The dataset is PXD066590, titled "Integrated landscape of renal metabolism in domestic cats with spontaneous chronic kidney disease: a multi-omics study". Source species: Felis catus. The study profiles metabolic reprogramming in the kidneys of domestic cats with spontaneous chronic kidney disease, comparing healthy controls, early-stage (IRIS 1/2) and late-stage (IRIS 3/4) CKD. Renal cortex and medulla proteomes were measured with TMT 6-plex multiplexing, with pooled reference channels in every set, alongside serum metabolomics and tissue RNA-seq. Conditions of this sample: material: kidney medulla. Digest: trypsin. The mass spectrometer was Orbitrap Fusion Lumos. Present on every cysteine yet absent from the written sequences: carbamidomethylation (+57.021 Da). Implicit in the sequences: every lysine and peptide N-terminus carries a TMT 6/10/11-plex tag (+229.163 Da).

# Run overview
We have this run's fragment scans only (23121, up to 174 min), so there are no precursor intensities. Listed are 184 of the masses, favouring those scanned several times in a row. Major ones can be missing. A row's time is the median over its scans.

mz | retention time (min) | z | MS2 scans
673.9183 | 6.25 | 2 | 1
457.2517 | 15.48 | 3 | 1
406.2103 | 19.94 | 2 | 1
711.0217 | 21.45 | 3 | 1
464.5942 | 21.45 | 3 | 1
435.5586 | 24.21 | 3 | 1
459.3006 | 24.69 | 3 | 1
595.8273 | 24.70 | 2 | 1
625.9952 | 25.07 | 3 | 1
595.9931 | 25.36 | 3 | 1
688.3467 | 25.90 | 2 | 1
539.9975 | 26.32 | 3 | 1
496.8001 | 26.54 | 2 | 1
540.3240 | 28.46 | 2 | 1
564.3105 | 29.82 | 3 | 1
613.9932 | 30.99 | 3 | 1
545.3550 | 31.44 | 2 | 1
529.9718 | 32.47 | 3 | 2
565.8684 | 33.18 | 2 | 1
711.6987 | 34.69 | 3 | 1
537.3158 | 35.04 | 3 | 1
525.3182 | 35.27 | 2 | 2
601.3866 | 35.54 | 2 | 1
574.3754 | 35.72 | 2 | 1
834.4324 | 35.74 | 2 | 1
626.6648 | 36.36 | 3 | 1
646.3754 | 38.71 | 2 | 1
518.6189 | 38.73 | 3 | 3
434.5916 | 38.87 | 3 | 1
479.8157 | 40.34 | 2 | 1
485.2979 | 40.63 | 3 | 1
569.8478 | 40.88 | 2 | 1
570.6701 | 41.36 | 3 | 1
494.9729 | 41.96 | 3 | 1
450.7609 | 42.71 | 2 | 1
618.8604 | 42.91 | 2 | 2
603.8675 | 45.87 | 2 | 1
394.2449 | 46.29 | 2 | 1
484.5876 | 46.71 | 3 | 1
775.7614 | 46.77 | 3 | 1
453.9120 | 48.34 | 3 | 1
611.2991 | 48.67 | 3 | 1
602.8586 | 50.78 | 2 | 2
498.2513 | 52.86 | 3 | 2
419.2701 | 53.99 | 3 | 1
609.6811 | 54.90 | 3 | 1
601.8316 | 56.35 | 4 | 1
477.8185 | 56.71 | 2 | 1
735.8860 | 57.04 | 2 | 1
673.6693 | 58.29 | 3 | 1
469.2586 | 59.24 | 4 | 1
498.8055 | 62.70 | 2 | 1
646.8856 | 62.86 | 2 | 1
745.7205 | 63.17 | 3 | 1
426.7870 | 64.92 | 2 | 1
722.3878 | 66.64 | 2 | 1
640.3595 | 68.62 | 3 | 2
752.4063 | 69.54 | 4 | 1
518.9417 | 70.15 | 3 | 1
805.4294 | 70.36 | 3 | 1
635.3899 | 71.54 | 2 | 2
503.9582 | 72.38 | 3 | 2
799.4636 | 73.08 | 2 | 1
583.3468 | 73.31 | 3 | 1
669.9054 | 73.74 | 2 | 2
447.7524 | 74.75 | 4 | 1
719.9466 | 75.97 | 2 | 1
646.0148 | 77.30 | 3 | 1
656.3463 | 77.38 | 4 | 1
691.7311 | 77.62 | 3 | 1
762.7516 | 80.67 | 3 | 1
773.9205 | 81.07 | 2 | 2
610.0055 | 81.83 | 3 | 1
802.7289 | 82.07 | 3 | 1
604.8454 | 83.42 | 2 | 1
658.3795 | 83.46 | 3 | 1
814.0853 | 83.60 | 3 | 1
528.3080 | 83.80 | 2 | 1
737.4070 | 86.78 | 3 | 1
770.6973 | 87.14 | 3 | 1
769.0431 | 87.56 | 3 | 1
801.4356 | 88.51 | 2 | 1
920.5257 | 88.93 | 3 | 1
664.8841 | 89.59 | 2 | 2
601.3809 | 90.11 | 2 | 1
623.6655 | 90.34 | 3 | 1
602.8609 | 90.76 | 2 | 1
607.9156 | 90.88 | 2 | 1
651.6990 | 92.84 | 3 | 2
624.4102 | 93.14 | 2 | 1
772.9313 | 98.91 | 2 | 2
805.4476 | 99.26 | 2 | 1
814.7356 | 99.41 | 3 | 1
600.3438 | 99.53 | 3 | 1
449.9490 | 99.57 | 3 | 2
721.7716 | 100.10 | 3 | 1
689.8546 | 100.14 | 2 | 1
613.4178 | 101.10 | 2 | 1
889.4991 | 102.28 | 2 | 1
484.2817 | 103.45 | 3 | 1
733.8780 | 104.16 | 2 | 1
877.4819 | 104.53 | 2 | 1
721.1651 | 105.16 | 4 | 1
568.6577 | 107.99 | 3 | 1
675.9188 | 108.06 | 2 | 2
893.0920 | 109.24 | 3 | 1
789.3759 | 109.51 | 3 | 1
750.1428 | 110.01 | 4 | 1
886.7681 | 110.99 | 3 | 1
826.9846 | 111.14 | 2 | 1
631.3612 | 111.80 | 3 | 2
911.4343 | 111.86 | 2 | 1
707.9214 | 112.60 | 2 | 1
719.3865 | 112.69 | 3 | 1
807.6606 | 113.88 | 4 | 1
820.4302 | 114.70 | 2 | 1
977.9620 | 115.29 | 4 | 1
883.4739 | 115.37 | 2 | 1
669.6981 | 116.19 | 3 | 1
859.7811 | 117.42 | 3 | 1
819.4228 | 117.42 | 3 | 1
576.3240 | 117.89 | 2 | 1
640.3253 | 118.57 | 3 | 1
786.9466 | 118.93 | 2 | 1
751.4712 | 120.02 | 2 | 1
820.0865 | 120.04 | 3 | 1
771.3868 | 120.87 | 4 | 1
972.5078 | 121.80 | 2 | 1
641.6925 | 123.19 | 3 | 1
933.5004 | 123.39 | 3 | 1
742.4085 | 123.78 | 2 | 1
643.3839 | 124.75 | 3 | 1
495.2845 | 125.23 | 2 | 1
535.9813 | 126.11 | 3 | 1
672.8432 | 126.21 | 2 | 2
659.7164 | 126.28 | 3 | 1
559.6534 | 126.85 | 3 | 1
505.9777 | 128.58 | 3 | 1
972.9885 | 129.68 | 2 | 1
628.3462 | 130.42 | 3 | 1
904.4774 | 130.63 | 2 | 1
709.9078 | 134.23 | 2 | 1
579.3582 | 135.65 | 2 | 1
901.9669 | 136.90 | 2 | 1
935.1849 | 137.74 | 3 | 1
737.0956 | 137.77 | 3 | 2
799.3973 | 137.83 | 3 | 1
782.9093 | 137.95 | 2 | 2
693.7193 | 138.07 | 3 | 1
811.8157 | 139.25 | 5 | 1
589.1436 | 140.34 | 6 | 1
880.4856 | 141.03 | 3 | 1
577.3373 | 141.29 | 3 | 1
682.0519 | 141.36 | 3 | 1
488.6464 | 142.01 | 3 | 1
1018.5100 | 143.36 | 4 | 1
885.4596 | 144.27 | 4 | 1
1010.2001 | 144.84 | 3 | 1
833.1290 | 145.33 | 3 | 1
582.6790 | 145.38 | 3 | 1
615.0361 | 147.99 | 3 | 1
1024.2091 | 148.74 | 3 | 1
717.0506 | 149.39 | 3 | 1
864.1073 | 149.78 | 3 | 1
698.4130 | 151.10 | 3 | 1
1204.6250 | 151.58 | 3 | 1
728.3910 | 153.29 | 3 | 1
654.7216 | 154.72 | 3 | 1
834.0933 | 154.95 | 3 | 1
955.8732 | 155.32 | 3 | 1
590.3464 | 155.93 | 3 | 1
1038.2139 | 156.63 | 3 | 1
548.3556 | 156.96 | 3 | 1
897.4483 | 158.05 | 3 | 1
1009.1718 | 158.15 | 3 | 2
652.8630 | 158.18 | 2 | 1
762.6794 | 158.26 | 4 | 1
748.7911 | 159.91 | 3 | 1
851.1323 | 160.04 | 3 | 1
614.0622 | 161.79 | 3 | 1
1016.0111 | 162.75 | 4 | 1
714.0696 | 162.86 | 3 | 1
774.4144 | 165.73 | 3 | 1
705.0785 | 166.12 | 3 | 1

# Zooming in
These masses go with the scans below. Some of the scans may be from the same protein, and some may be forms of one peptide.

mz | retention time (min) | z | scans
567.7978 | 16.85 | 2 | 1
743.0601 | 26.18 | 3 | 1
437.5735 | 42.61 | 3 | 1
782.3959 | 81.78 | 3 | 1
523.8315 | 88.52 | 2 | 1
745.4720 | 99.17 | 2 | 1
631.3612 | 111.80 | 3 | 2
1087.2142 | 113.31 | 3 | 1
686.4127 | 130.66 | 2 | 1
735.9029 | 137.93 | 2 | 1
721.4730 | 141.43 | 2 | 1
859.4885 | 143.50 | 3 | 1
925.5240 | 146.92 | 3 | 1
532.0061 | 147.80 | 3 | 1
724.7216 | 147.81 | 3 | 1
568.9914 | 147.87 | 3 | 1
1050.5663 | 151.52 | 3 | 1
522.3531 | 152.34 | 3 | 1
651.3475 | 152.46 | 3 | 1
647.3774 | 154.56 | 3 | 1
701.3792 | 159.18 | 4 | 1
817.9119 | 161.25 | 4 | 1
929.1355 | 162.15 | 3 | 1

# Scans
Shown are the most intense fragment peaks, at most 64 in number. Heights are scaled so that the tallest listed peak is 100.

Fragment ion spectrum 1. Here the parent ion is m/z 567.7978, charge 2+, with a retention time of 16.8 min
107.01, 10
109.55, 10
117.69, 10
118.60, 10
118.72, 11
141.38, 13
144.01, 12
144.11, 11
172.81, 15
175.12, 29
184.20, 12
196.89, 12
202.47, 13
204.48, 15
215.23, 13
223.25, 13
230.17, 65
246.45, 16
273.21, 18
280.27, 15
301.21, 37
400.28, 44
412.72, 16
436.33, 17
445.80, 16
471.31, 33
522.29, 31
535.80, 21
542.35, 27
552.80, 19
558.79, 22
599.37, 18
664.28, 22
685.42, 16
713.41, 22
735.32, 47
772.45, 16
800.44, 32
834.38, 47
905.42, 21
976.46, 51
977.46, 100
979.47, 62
Labelled peaks: {"175.12": "y1 +R", "664.28": "y6", "735.32": "y7 +A", "834.38": "y8 +V", "301.21": "b1 +A", "400.28": "b2 +V", "471.31": "b3 +A", "542.35": "b4 +A", "599.37": "b5 +G", "713.41": "b6 +N", "800.44": "b7 +S", "273.21": "a1", "685.42": "a6", "772.45": "a7", "558.79": "prec-H2O++", "230.17": "intact tag"}
Candidate: AVAAGNSCR
Confidence: high
From: Talin 1 (TLN1, A0ABI7X3Y4)

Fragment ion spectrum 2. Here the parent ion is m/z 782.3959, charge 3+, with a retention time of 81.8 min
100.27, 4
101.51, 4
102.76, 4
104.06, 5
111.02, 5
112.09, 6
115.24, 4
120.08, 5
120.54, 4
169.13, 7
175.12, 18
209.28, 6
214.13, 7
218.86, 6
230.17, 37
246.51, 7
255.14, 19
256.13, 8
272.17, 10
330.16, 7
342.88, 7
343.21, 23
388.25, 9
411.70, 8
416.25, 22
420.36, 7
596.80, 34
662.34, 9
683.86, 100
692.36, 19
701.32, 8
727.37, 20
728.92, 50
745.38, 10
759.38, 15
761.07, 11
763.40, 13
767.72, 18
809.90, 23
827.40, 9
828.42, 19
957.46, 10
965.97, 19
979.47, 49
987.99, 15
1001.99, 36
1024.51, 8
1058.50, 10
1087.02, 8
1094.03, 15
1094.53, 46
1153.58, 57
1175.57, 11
Labelled peaks: {"175.12": "y1 +R", "272.17": "y2 +P", "343.21": "y3 +A", "727.37": "y7", "828.42": "y8 +T", "957.46": "y9 +E", "1153.58": "y11 +PV", "683.86": "y13++ +GR", "416.25": "b1 +W", "692.36": "b3 +FE", "763.40": "b4 +A", "979.47": "b6 +TD", "596.80": "b8++ +GR", "759.38": "b11++ +PVE", "809.90": "b12++ +T", "1001.99": "b16++", "255.14": "y2-NH3", "745.38": "b4-H2O", "1175.57": "b8-NH3", "388.25": "a1", "214.13": "int. GR", "256.13": "int. PTG", "330.16": "int. VET", "112.09": "Imm-R-NH3", "120.08": "Imm-F", "230.17": "intact tag"}
Candidate: WFEATDGRPVETPTGEAPR
Confidence: high
From: PH domain-containing protein (DEF6, A0ABI8A3E1)

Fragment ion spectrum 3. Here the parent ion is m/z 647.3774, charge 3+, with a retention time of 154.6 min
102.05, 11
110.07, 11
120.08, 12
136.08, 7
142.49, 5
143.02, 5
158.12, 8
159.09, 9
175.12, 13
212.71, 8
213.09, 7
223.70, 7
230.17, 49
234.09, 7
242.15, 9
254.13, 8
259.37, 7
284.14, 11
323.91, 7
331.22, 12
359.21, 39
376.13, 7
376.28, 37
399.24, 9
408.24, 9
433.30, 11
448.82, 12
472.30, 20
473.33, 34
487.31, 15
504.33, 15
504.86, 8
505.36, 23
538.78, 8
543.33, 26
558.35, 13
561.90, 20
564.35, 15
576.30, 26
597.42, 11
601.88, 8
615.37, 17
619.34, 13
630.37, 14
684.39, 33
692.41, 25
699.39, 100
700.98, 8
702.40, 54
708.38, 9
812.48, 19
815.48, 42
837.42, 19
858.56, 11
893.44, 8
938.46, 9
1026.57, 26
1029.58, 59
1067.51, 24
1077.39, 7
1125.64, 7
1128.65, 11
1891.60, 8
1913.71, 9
Labelled peaks: {"175.12": "y1 +R", "699.39": "y5", "812.48": "y6 +L", "1026.57": "y8 +DV", "1125.64": "y9 +V", "331.22": "b1 +T", "487.31": "b3 +VG", "558.35": "b4 +A", "615.37": "b5 +G", "702.40": "b6 +S", "815.48": "b7 +L", "1029.58": "b9 +VD", "1128.65": "b10 +V", "399.24": "y3-NH3", "684.39": "b6-H2O", "159.09": "Imm-W", "230.17": "intact tag"}
Candidate: TVGAGSLVDVLPWLQR
Confidence: high
From: Cytochrome P450 family 1 subfamily B member 1 (CYP1B1, A0ABI7XIB1)

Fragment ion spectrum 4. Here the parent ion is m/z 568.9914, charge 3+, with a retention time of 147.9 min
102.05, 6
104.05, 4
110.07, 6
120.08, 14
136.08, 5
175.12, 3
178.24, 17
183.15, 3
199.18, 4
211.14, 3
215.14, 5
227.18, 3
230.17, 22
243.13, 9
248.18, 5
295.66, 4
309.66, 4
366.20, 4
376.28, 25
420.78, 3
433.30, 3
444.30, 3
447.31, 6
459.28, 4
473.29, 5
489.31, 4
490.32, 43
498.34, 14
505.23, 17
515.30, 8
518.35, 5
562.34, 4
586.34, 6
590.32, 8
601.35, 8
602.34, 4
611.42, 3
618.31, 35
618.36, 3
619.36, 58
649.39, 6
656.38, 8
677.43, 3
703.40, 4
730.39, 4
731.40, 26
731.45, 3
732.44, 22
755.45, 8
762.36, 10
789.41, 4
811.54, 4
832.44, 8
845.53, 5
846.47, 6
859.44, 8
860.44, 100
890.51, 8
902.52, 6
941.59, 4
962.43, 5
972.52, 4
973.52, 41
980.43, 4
Labelled peaks: {"376.28": "y1 +K", "490.32": "y2 +N", "619.36": "y3 +E", "732.44": "y4 +I", "845.53": "y5 +L", "505.23": "b2 +DC", "618.31": "b3 +L", "731.40": "b4 +L", "860.44": "b5 +E", "973.52": "b6 +L", "473.29": "y2-NH3", "601.35": "y3-H2O", "602.34": "y3-NH3", "590.32": "a3", "703.40": "a4", "832.44": "a5", "199.18": "int. LL-CO", "215.14": "int. LE-CO", "227.18": "int. LL", "243.13": "int. LE", "102.05": "Imm-E", "230.17": "intact tag"}
Candidate: DCLLELIENK
Confidence: high
From: Queuosine 5'-phosphate N-glycosylase/hydrolase (C9orf64, A0ABI7WK26)

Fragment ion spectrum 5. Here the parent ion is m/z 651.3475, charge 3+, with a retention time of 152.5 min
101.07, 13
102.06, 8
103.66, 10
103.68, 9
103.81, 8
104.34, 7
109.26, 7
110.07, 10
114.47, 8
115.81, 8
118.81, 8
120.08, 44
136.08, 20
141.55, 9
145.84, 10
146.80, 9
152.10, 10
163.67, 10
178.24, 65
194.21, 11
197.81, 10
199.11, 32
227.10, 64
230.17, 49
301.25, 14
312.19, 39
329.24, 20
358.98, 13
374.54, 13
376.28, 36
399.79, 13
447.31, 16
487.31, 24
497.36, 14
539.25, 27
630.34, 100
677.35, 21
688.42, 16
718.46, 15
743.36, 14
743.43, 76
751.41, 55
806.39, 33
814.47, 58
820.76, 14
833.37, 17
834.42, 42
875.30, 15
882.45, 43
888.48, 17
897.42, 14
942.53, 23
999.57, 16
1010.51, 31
Labelled peaks: {"539.25": "y4", "751.41": "y6 +VL", "882.45": "y7 +M", "1010.51": "y8 +Q", "329.24": "b1 +V", "630.34": "b3 +WD", "743.43": "b4 +L", "814.47": "b5 +A", "942.53": "b6 +Q", "301.25": "a1", "101.07": "Imm-Q", "136.08": "Imm-Y", "230.17": "intact tag"}
Candidate: VWDLAQQMVLNSYR
Confidence: high
From: Methylosome protein WDR77 (WDR77, A0ABI7YZT5)

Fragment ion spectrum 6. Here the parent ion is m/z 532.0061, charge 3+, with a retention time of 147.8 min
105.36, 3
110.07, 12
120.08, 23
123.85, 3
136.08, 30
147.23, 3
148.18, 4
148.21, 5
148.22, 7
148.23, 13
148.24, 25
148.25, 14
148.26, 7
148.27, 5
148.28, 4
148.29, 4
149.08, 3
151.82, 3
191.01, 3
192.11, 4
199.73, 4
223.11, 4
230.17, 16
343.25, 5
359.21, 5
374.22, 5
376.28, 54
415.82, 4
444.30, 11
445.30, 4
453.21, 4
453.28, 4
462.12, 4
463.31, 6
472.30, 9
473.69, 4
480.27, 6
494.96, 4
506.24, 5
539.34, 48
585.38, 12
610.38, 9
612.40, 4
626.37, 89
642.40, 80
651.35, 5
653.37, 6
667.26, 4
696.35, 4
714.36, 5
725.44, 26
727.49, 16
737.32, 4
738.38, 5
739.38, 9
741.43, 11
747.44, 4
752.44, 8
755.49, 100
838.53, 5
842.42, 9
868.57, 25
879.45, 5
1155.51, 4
Labelled peaks: {"376.28": "y1 +K", "539.34": "y2 +Y", "626.37": "y3 +S", "725.44": "y4 +V", "838.53": "y5 +I", "359.21": "b1 +E", "472.30": "b2 +I", "585.38": "b3 +L", "642.40": "b4 +G", "755.49": "b5 +I", "868.57": "b6 +I", "444.30": "a2", "727.49": "a5", "136.08": "Imm-Y", "230.17": "intact tag"}
Candidate: EILGIIVSYK picked at isotope +1
Confidence: fairly high
From: Beta-arrestin-1 (ARRB1, A0ABI8A6F0)

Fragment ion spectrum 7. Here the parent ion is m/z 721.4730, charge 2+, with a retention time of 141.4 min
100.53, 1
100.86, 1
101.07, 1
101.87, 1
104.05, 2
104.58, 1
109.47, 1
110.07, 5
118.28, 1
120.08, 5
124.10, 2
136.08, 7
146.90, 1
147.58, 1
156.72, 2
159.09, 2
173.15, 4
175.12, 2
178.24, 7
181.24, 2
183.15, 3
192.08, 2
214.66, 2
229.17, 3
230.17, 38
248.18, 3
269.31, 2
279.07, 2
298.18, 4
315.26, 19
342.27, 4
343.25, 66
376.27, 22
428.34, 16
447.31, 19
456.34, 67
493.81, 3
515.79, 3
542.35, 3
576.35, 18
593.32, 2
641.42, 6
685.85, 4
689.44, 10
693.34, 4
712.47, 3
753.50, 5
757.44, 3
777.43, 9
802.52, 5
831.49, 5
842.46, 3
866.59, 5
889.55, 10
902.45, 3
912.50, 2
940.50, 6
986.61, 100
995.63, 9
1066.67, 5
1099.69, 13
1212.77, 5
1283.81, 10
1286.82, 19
Labelled peaks: {"376.27": "y1 +K", "447.31": "y2 +A", "576.35": "y3 +E", "689.44": "y4 +L", "802.52": "y5 +L", "889.55": "y6 +S", "986.61": "y7 +P", "493.81": "y7++", "1099.69": "y8 +I", "343.25": "b1 +L", "456.34": "b2 +I", "753.50": "b5 +PSL", "866.59": "b6 +L", "995.63": "b7 +E", "1066.67": "b8 +A", "315.26": "a1", "428.34": "a2", "712.47": "prec-H2O++", "298.18": "int. IPS", "230.17": "intact tag"}
Candidate: LIPSLLEAK
Confidence: high
From: Glycine N-acyltransferase-like protein (GLYAT, A0ABI7YFY7)

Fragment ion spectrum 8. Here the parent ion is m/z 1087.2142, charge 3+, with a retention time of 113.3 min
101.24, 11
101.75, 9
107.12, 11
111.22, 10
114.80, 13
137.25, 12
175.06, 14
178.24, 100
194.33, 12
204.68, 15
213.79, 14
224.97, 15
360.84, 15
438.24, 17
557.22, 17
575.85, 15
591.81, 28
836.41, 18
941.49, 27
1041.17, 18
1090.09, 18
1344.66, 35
Labelled peaks: {"1344.66": "y23++", "591.81": "b8++", "836.41": "b13++", "941.49": "b15++ +PL"}
Candidate: ENVPENNRPATGYPLPPQIFNESQYR
Confidence: low
From: SH3 domain-binding glutamic acid-rich-like protein 1 (SH3BGRL, A0ABI7VRT6), if the peptide is right

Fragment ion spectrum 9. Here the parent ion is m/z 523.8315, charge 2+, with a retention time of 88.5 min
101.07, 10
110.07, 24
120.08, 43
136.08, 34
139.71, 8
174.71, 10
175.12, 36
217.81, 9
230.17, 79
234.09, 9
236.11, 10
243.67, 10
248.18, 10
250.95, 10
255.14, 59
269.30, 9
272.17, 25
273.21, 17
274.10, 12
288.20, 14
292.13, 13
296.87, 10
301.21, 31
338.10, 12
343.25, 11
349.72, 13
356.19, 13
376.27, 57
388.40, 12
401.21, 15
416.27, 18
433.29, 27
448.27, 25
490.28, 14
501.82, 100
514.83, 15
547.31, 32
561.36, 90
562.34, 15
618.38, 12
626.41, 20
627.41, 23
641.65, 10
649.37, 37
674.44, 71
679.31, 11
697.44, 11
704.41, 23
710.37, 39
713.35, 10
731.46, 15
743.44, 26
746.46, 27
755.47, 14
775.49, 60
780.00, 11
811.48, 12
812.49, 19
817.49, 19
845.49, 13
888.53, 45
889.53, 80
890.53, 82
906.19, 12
Labelled peaks: {"175.12": "y1 +R", "272.17": "y2 +P", "746.46": "y6", "301.21": "b1 +A", "448.27": "b2 +F", "561.36": "b3 +L", "674.44": "b4 +L", "775.49": "b5 +T", "255.14": "y2-NH3", "356.19": "y3-NH3", "273.21": "a1", "514.83": "prec-H2O++", "120.08": "Imm-F", "230.17": "intact tag"}
Candidate: AFLLTPR
Confidence: medium
From: Apolipoprotein M (APOM, A0ABI7ZGX9), if the peptide is right

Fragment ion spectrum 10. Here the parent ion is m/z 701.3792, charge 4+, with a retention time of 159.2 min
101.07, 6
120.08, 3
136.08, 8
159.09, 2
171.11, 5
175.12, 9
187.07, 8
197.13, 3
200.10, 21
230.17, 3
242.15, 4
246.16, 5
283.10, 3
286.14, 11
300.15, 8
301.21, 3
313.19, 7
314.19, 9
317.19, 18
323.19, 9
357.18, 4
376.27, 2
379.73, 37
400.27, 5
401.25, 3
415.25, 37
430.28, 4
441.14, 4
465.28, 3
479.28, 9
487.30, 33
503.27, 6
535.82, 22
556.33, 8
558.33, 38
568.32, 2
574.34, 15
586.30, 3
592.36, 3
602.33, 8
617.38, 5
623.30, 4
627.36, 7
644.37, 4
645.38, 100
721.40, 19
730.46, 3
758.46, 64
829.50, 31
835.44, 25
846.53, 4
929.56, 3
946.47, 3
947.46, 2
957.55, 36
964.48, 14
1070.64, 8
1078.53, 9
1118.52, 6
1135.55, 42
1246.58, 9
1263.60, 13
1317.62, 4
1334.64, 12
Labelled peaks: {"175.12": "y1 +R", "246.16": "y2 +A", "317.19": "y3 +A", "430.28": "y4 +I", "558.33": "y6 +AG", "721.40": "y7 +Y", "835.44": "y8 +N", "964.48": "y9 +E", "1078.53": "y10 +N", "1135.55": "y11 +G", "1263.60": "y12 +Q", "1334.64": "y13 +A", "301.21": "b1 +A", "400.27": "b2 +V", "574.34": "b4 +SS", "645.38": "b5 +A", "758.46": "b6 +I", "829.50": "b7 +A", "957.55": "b8 +Q", "1070.64": "b9 +L", "946.47": "y9-H2O", "947.46": "y9-NH3", "1118.52": "y11-NH3", "1246.58": "y12-NH3", "623.30": "y12-H2O++", "1317.62": "y13-NH3", "556.33": "b4-H2O", "627.36": "b5-H2O", "617.38": "a5", "730.46": "a6", "929.56": "a8", "171.11": "int. LG", "187.07": "int. GE", "200.10": "int. AQ", "242.15": "int. QL", "286.14": "int. GEV", "300.15": "int. LGE", "313.19": "int. IAQ", "357.18": "int. GEVA", "101.07": "Imm-Q", "136.08": "Imm-Y", "230.17": "intact tag"}
Candidate: AVSSAIAQLLGEVAQGNENYAGIAAR
Confidence: high
From: Talin 1 (TLN1, A0ABI7X3Y4)

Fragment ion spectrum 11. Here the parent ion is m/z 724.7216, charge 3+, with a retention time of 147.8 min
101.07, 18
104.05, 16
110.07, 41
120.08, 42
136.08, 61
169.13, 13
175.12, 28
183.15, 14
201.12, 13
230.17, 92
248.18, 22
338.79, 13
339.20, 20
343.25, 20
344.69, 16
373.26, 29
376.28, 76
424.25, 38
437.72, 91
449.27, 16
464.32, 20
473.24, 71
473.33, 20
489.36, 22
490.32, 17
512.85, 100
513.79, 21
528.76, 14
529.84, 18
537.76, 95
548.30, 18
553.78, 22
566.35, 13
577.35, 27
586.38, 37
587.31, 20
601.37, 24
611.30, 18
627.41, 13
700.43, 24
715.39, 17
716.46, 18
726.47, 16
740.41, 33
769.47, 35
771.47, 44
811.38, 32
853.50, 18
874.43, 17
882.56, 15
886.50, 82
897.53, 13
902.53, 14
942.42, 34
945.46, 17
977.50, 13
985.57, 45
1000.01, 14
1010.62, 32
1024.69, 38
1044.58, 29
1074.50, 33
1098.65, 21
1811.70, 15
Labelled peaks: {"175.12": "y1 +R", "373.26": "y3 +VV", "601.37": "y5 +LD", "700.43": "y6 +V", "771.47": "y7 +A", "886.50": "y8 +D", "985.57": "y9 +V", "1098.65": "y10 +L", "424.25": "b2 +GH", "587.31": "b3 +Y", "344.69": "b4++ +T", "874.43": "b6 +EG", "437.72": "b6++", "945.46": "b7 +A", "473.24": "b7++", "1074.50": "b8 +E", "537.76": "b8++", "528.76": "b8-H2O++", "110.07": "Imm-H", "136.08": "Imm-Y", "230.17": "intact tag"}
Candidate: GHYTEGAELVDAVLDVVR
Confidence: high
From: a variant or close relative of Tubulin beta chain (TUBB4B, A0ABI8AL25)

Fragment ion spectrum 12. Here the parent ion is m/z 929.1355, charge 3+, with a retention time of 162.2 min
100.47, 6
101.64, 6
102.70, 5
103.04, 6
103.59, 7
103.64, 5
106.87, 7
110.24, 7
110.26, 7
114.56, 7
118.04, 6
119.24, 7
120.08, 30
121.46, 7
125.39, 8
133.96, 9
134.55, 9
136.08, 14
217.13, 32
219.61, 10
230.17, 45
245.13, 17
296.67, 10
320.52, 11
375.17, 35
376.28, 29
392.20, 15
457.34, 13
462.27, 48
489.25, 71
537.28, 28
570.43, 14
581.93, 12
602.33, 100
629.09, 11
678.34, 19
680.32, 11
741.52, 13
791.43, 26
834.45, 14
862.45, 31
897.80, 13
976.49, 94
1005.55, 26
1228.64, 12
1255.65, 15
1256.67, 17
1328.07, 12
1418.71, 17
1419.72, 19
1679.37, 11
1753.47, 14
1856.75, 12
Labelled peaks: {"462.27": "y4", "678.34": "y6 +TD", "791.43": "y7 +L", "1005.55": "y9 +TL", "1255.65": "y11 +SY", "1418.71": "y12 +Y", "489.25": "b3 +GSD", "602.33": "b4 +I", "862.45": "b6 +PY", "976.49": "b7 +N", "834.45": "a6", "217.13": "int. PF-CO", "245.13": "int. PF", "375.17": "int. PYN", "392.20": "int. PFF", "120.08": "Imm-F", "136.08": "Imm-Y", "230.17": "intact tag", "1256.67": "y11 13C", "1419.72": "y12 13C"}
Candidate: GSDIPYNPFFYSYTLLTDSSIR
Confidence: fairly high
From: X-prolyl aminopeptidase 2 (XPNPEP2, A0ABI7W527)

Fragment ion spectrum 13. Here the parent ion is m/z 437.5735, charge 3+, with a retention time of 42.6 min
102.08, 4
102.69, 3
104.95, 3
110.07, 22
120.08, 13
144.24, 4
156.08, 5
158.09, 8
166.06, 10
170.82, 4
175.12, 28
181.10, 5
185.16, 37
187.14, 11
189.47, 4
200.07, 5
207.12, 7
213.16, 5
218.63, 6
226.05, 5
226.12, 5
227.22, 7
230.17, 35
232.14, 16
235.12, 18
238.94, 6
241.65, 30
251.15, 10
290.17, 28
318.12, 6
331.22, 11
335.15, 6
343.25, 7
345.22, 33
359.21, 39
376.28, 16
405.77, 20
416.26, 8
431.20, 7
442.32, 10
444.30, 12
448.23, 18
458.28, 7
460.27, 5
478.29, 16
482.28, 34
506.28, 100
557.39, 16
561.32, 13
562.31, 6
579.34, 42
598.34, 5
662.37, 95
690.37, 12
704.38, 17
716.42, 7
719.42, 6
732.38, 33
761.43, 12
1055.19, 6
Labelled peaks: {"175.12": "y1 +R", "232.14": "y2 +G", "345.22": "y3 +L", "482.28": "y4 +H", "241.65": "y4++", "579.34": "y5 +P", "290.17": "y5++", "359.21": "b1 +E", "506.28": "b2 +F", "732.38": "b4 +PE", "158.09": "y1-NH3", "562.31": "y5-NH3", "690.37": "y6-H2O", "331.22": "a1", "478.29": "a2", "704.38": "a4", "207.12": "int. PH-CO", "235.12": "int. PH", "251.15": "int. HL", "110.07": "Imm-H", "120.08": "Imm-F", "230.17": "intact tag"}
Candidate: EFPEPHLGR
Confidence: high
From: Apolipoprotein M (APOM, A0ABI7ZGX9)

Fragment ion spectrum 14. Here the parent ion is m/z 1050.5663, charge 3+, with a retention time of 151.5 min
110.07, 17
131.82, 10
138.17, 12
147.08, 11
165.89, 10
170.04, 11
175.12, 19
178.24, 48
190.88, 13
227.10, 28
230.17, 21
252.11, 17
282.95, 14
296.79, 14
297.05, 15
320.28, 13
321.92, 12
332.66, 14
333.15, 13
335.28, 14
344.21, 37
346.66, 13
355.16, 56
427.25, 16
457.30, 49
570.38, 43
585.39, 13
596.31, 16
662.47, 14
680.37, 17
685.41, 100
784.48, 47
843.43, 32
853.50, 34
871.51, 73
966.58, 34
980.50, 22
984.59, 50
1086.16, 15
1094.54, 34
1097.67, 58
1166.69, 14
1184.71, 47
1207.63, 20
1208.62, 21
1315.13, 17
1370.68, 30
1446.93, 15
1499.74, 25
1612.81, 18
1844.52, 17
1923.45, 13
Labelled peaks: {"175.12": "y1 +R", "680.37": "y5", "843.43": "y6 +Y", "980.50": "y7 +H", "1094.54": "y8 +N", "1370.68": "y10 +YL", "344.21": "b1 +N", "457.30": "b2 +L", "570.38": "b3 +I", "685.41": "b4 +D", "784.48": "b5 +V", "871.51": "b6 +S", "984.59": "b7 +L", "1097.67": "b8 +L", "1184.71": "b9 +S", "853.50": "b6-H2O", "966.58": "b7-H2O", "1166.69": "b9-H2O", "227.10": "int. PE", "252.11": "int. NH", "355.16": "int. PEQ", "596.31": "int. PEQLQ", "110.07": "Imm-H", "230.17": "intact tag"}
Candidate: NLIDVSLLSPEQLQYLNHYYQTIR
Confidence: high
From: X-prolyl aminopeptidase 2 (XPNPEP2, A0ABI7W527)

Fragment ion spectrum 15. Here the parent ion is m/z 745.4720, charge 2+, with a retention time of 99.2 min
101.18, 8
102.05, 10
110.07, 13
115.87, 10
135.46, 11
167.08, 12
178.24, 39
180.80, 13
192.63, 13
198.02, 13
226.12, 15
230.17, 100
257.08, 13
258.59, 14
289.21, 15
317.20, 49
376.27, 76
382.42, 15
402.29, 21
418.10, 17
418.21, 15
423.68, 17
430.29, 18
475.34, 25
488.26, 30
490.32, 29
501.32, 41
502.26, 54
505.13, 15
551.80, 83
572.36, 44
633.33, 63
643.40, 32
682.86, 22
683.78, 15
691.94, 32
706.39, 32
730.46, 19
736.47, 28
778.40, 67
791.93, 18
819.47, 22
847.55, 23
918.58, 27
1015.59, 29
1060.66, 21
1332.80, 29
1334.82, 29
Labelled peaks: {"376.27": "y1 +K", "475.34": "y2 +V", "847.55": "y6", "918.58": "y7 +A", "1060.66": "y9 +AA", "317.20": "b1 +S", "430.29": "b2 +I", "501.32": "b3 +A", "572.36": "b4 +A", "643.40": "b5 +A", "1015.59": "b9", "289.21": "a1", "402.29": "a2", "736.47": "prec-H2O++", "230.17": "intact tag"}
Candidate: SIAAATSALVK
Confidence: high
From: Talin 1 (TLN1, A0ABI7X3Y4)

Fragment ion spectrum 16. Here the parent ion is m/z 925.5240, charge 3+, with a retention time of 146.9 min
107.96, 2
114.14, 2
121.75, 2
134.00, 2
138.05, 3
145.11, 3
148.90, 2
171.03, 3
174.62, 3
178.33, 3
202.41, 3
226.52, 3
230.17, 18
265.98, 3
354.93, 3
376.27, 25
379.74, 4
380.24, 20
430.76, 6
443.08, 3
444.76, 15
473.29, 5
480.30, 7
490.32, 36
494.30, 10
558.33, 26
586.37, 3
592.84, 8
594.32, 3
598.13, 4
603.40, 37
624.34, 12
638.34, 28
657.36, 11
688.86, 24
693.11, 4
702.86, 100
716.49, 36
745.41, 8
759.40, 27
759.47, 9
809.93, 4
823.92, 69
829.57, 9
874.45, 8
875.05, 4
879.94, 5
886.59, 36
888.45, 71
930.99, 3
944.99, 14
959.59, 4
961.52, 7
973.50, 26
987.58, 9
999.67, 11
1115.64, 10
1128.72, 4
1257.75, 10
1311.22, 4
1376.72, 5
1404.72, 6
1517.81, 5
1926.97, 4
Labelled peaks: {"376.27": "y1 +K", "490.32": "y2 +N", "603.40": "y3 +I", "716.49": "y4 +I", "829.57": "y5 +I", "886.59": "y6 +G", "999.67": "y7 +L", "1128.72": "y8 +E", "1257.75": "y9 +E", "759.47": "b3 +KGD", "380.24": "b3++", "444.76": "b4++ +E", "987.58": "b5 +V", "494.30": "b5++", "1115.64": "b6 +Q", "558.33": "b6++", "638.34": "b7++ +C", "1404.72": "b8 +E", "702.86": "b8++", "1517.81": "b9 +I", "759.40": "b9++", "823.92": "b10++ +E", "888.45": "b11++ +E", "944.99": "b12++ +L", "973.50": "b13++ +G", "473.29": "y2-NH3", "586.37": "y3-NH3", "879.94": "b11-NH3++", "959.59": "a5", "1376.72": "a8", "230.17": "intact tag"}
Candidate: KGDEVQCEIEELGIIINK
Confidence: high
From: Fumarylacetoacetase-like C-terminal domain-containing protein (FAHD2A, A0ABI7Y0I2)

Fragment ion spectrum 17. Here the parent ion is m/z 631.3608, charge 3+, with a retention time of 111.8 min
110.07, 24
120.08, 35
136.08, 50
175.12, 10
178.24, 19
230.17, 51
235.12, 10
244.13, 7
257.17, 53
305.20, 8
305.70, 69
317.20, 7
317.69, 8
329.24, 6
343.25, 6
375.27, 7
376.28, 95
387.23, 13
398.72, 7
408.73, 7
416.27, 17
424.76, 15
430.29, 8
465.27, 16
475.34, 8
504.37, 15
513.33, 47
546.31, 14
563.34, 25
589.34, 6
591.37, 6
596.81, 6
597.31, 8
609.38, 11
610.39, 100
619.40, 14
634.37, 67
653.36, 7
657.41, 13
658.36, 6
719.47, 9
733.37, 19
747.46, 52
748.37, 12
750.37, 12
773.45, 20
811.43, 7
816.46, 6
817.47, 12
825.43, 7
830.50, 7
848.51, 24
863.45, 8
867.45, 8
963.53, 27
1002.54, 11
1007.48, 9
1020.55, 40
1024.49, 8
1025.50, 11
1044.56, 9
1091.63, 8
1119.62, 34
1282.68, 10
Labelled peaks: {"376.28": "y1 +K", "513.33": "y2 +H", "257.17": "y2++", "610.39": "y3 +P", "305.70": "y3++", "773.45": "y4 +Y", "387.23": "y4++", "465.27": "y6++ +GV", "1044.56": "y7 +N(deam)", "317.20": "b1 +S", "416.27": "b2 +V", "563.34": "b3 +F", "634.37": "b4 +A", "747.46": "b5 +L", "848.51": "b6 +T", "963.53": "b7 +N(deam)", "1020.55": "b8 +G", "1119.62": "b9 +V", "1282.68": "b10 +Y", "830.50": "b6-H2O", "1002.54": "b8-H2O", "719.47": "a5", "1091.63": "a9", "235.12": "int. PH", "110.07": "Imm-H", "120.08": "Imm-F", "136.08": "Imm-Y", "230.17": "intact tag"}
Candidate: SVFALTN(deam)GVYPHK
Confidence: high
From: 60S ribosomal protein L6 (A0ABI7Y2M1)

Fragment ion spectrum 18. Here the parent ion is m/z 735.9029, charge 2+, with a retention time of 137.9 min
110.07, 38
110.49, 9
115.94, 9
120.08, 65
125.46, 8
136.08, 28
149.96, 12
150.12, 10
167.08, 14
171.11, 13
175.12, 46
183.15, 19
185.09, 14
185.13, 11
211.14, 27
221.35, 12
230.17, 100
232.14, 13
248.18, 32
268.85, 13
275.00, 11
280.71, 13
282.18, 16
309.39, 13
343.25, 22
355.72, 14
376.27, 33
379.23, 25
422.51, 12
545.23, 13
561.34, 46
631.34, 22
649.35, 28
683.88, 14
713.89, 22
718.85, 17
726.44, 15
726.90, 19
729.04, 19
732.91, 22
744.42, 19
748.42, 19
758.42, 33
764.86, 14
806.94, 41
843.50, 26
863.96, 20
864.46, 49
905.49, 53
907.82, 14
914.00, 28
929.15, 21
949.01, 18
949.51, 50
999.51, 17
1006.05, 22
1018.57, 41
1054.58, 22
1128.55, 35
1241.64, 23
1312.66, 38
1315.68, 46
Labelled peaks: {"175.12": "y1 +R", "999.51": "y8", "1128.55": "y9 +E", "343.25": "b1 +L", "758.42": "b5", "905.49": "b6 +F", "1018.57": "b7 +L", "726.90": "prec-H2O++", "120.08": "Imm-F", "230.17": "intact tag"}
Candidate: LETGQFLMFR
Confidence: high
From: Ubiquitin-activating enzyme E1 C-terminal domain-containing protein (UBA6, A0ABI7XLC8)

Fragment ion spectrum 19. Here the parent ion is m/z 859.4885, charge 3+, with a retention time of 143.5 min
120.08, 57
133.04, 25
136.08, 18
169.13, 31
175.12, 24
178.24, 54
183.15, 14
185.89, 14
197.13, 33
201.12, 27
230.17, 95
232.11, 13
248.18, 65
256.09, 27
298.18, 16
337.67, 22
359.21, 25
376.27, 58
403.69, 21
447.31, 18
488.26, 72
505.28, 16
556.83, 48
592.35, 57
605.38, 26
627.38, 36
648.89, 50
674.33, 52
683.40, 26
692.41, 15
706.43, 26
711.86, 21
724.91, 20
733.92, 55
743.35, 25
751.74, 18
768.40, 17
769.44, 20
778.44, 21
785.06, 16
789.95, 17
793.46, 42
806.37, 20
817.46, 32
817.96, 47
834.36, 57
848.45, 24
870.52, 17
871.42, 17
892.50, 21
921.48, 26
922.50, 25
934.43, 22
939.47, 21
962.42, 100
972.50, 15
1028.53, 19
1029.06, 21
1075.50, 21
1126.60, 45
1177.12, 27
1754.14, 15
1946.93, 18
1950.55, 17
Labelled peaks: {"376.27": "y1 +K", "447.31": "y2 +A", "605.38": "y4 +GT", "706.43": "y5 +T", "793.46": "y6 +S", "922.50": "y7 +E", "870.52": "b5", "556.83": "b7++ +LE", "592.35": "b8++ +A", "648.89": "b9++ +L", "692.41": "b10++ +S", "778.44": "b12++ +TA", "892.50": "b14++ +VE", "683.40": "b10-H2O++", "733.92": "b11-H2O++", "769.44": "b12-H2O++", "230.17": "intact tag"}
Candidate: RELLELEALSTAVESTGTAK
Confidence: high
From: Major vault protein (MVP, A0ABI7ZBV4)

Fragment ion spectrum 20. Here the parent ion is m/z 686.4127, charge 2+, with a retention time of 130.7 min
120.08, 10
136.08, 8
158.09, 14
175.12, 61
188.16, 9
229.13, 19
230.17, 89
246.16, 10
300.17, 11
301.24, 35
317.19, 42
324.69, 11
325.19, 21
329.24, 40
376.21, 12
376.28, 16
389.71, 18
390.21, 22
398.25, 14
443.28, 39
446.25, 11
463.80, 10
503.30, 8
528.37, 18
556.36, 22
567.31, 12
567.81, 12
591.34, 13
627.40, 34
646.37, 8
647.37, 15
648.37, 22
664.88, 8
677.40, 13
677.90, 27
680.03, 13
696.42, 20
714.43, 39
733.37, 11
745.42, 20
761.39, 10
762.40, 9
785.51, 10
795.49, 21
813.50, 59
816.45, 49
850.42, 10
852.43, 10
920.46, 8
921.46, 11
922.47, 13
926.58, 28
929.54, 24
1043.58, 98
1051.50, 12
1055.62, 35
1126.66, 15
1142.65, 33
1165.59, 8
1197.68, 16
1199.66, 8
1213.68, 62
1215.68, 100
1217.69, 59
Labelled peaks: {"175.12": "y1 +R", "246.16": "y2 +A", "317.19": "y3 +A", "745.42": "y7", "816.45": "y8 +A", "929.54": "y9 +L", "1043.58": "y10 +N", "329.24": "b1 +V", "443.28": "b2 +N", "556.36": "b3 +L", "627.40": "b4 +A", "714.43": "b5 +S", "813.50": "b6 +V", "926.58": "b7 +L", "1055.62": "b8 +E", "1126.66": "b9 +A", "158.09": "y1-NH3", "229.13": "y2-NH3", "300.17": "y3-NH3", "696.42": "b5-H2O", "795.49": "b6-H2O", "301.24": "a1", "528.37": "a3", "785.51": "a6", "677.40": "prec-H2O++", "677.90": "prec-NH3++", "230.17": "intact tag"}
Candidate: VNLASVLEAAR
Confidence: high
From: Peroxiredoxin-like 2A (PRXL2A, A0ABI7Z931)

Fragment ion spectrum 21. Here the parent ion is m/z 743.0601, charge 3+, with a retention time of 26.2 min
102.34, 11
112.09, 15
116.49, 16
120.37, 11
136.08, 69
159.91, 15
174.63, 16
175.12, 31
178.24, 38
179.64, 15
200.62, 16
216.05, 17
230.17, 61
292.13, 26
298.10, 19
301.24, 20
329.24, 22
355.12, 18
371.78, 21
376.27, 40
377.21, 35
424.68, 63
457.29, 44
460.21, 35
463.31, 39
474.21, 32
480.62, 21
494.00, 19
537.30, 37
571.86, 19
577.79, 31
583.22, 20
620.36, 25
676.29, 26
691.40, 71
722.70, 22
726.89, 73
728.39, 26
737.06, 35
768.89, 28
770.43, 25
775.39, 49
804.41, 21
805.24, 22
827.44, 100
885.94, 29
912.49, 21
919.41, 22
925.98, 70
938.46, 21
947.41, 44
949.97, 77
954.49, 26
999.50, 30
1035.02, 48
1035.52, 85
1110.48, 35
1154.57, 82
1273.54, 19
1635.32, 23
Labelled peaks: {"175.12": "y1 +R", "377.21": "y3 +TT", "775.39": "y7", "1154.57": "y11", "577.79": "y11++", "768.89": "y14++ +PER", "804.41": "y15++ +A", "885.94": "y16++ +Y", "949.97": "y17++ +Q", "329.24": "b1 +V", "457.29": "b2 +Q", "620.36": "b3 +Y", "691.40": "b4 +A", "537.30": "b7++ +PER", "726.89": "b11++", "925.98": "b15++", "301.24": "a1", "737.06": "prec-H2O+++", "292.13": "int. QY", "112.09": "Imm-R-NH3", "136.08": "Imm-Y", "230.17": "intact tag"}
Candidate: VQYAPERPGPQPTAETTR
Confidence: fairly high
From: Beta-arrestin-1 (ARRB1, A0ABI8A6F0)

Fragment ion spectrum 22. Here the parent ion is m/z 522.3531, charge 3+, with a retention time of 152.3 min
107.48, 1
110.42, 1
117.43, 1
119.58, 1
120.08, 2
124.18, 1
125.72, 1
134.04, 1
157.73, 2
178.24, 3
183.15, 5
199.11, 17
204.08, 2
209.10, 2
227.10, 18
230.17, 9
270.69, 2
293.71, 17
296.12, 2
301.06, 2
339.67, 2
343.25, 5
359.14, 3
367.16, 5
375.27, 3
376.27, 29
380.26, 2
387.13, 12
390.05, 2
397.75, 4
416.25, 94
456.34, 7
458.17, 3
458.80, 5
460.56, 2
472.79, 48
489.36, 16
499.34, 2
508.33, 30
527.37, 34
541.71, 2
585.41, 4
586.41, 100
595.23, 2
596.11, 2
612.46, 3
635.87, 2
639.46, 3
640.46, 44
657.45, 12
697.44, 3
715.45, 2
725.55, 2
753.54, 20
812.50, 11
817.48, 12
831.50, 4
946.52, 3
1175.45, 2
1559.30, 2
Labelled peaks: no assignments
Candidate: no peptide assigned

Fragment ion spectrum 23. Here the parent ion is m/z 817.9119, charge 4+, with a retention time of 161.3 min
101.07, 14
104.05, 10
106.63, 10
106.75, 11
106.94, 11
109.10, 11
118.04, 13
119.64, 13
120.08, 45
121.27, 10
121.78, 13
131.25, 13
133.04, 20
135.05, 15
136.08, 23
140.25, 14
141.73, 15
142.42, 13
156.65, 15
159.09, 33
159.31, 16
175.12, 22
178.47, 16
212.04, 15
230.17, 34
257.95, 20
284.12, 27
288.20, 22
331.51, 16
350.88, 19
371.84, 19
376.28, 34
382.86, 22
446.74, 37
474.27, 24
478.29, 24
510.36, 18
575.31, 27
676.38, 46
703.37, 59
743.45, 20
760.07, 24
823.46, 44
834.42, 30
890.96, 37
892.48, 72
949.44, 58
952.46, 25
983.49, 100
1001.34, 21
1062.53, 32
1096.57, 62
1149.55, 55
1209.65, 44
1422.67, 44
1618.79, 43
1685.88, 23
Labelled peaks: {"175.12": "y1 +R", "288.20": "y2 +I", "474.27": "y4 +GE", "575.31": "y5 +T", "703.37": "y6 +Q", "949.44": "y8 +MD", "1062.53": "y9 +L", "1149.55": "y10 +S", "1422.67": "y12 +SW", "1618.79": "y14 +PV", "478.29": "b2 +TF", "676.38": "b4 +PT", "823.46": "b5 +F", "983.49": "b6 +C", "1096.57": "b7 +L", "1209.65": "b8 +L", "284.12": "int. GPE", "101.07": "Imm-Q", "104.05": "Imm-M", "120.08": "Imm-F", "133.04": "Imm-C(cam)", "159.09": "Imm-W", "230.17": "intact tag"}
Candidate: TFPTFCLLGPEGTPVSWSLMDQTGEIR
Confidence: high
From: Glycine N-acyltransferase-like protein (GLYAT, A0ABI7YFY7)

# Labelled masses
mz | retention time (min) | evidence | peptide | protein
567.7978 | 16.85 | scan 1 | AVAAGNSCR | TLN1
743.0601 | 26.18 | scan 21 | VQYAPERPGPQPTAETTR | ARRB1
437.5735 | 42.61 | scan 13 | EFPEPHLGR | APOM
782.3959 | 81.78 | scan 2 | WFEATDGRPVETPTGEAPR | DEF6
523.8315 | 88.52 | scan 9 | AFLLTPR (uncertain) | APOM, if the peptide is right
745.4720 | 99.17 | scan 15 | SIAAATSALVK | TLN1
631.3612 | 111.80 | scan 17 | SVFALTN(deam)GVYPHK | 60S ribosomal protein L6 (A0ABI7Y2M1)
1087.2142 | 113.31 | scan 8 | ENVPENNRPATGYPLPPQIFNESQYR (uncertain) | SH3BGRL, if the peptide is right
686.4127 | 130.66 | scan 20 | VNLASVLEAAR | PRXL2A
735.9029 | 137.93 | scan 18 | LETGQFLMFR | UBA6
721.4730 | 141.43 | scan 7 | LIPSLLEAK | GLYAT
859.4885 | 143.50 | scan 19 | RELLELEALSTAVESTGTAK | MVP
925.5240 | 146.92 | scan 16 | KGDEVQCEIEELGIIINK | FAHD2A
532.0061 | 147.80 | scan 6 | EILGIIVSYK picked at isotope +1 | ARRB1
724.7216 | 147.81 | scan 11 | GHYTEGAELVDAVLDVVR | a variant or close relative of TUBB4B
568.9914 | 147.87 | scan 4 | DCLLELIENK | C9orf64
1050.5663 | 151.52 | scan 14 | NLIDVSLLSPEQLQYLNHYYQTIR | XPNPEP2
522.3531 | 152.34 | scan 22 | unknown | -
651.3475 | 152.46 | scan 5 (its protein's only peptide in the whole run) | VWDLAQQMVLNSYR | WDR77 (rests on one peptide)
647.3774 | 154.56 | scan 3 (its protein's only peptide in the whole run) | TVGAGSLVDVLPWLQR | CYP1B1 (rests on one peptide)
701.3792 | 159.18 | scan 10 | AVSSAIAQLLGEVAQGNENYAGIAAR | TLN1
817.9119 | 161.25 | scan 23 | TFPTFCLLGPEGTPVSWSLMDQTGEIR | GLYAT
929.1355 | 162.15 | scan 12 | GSDIPYNPFFYSYTLLTDSSIR | XPNPEP2

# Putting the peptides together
- Scans 1, 10 and 15: 3 peptides of Talin 1 (TLN1, A0ABI7X3Y4). These scans cover residues 1114-1139, 2206-2214 and 2368-2378 of its 2558 residues.
- Scans 6 and 21: 2 peptides of Beta-arrestin-1 (ARRB1, A0ABI8A6F0). These scans cover residues 183-200 and 325-334 of its 430 residues.
- Scans 7 and 23: 2 peptides of Glycine N-acyltransferase-like protein (GLYAT, A0ABI7YFY7). These scans cover residues 142-150 and 202-228 of its 295 residues.
- Scans 12 and 14: 2 peptides of X-prolyl aminopeptidase 2 (XPNPEP2, A0ABI7W527). These scans cover residues 254-275 and 600-623 of its 675 residues.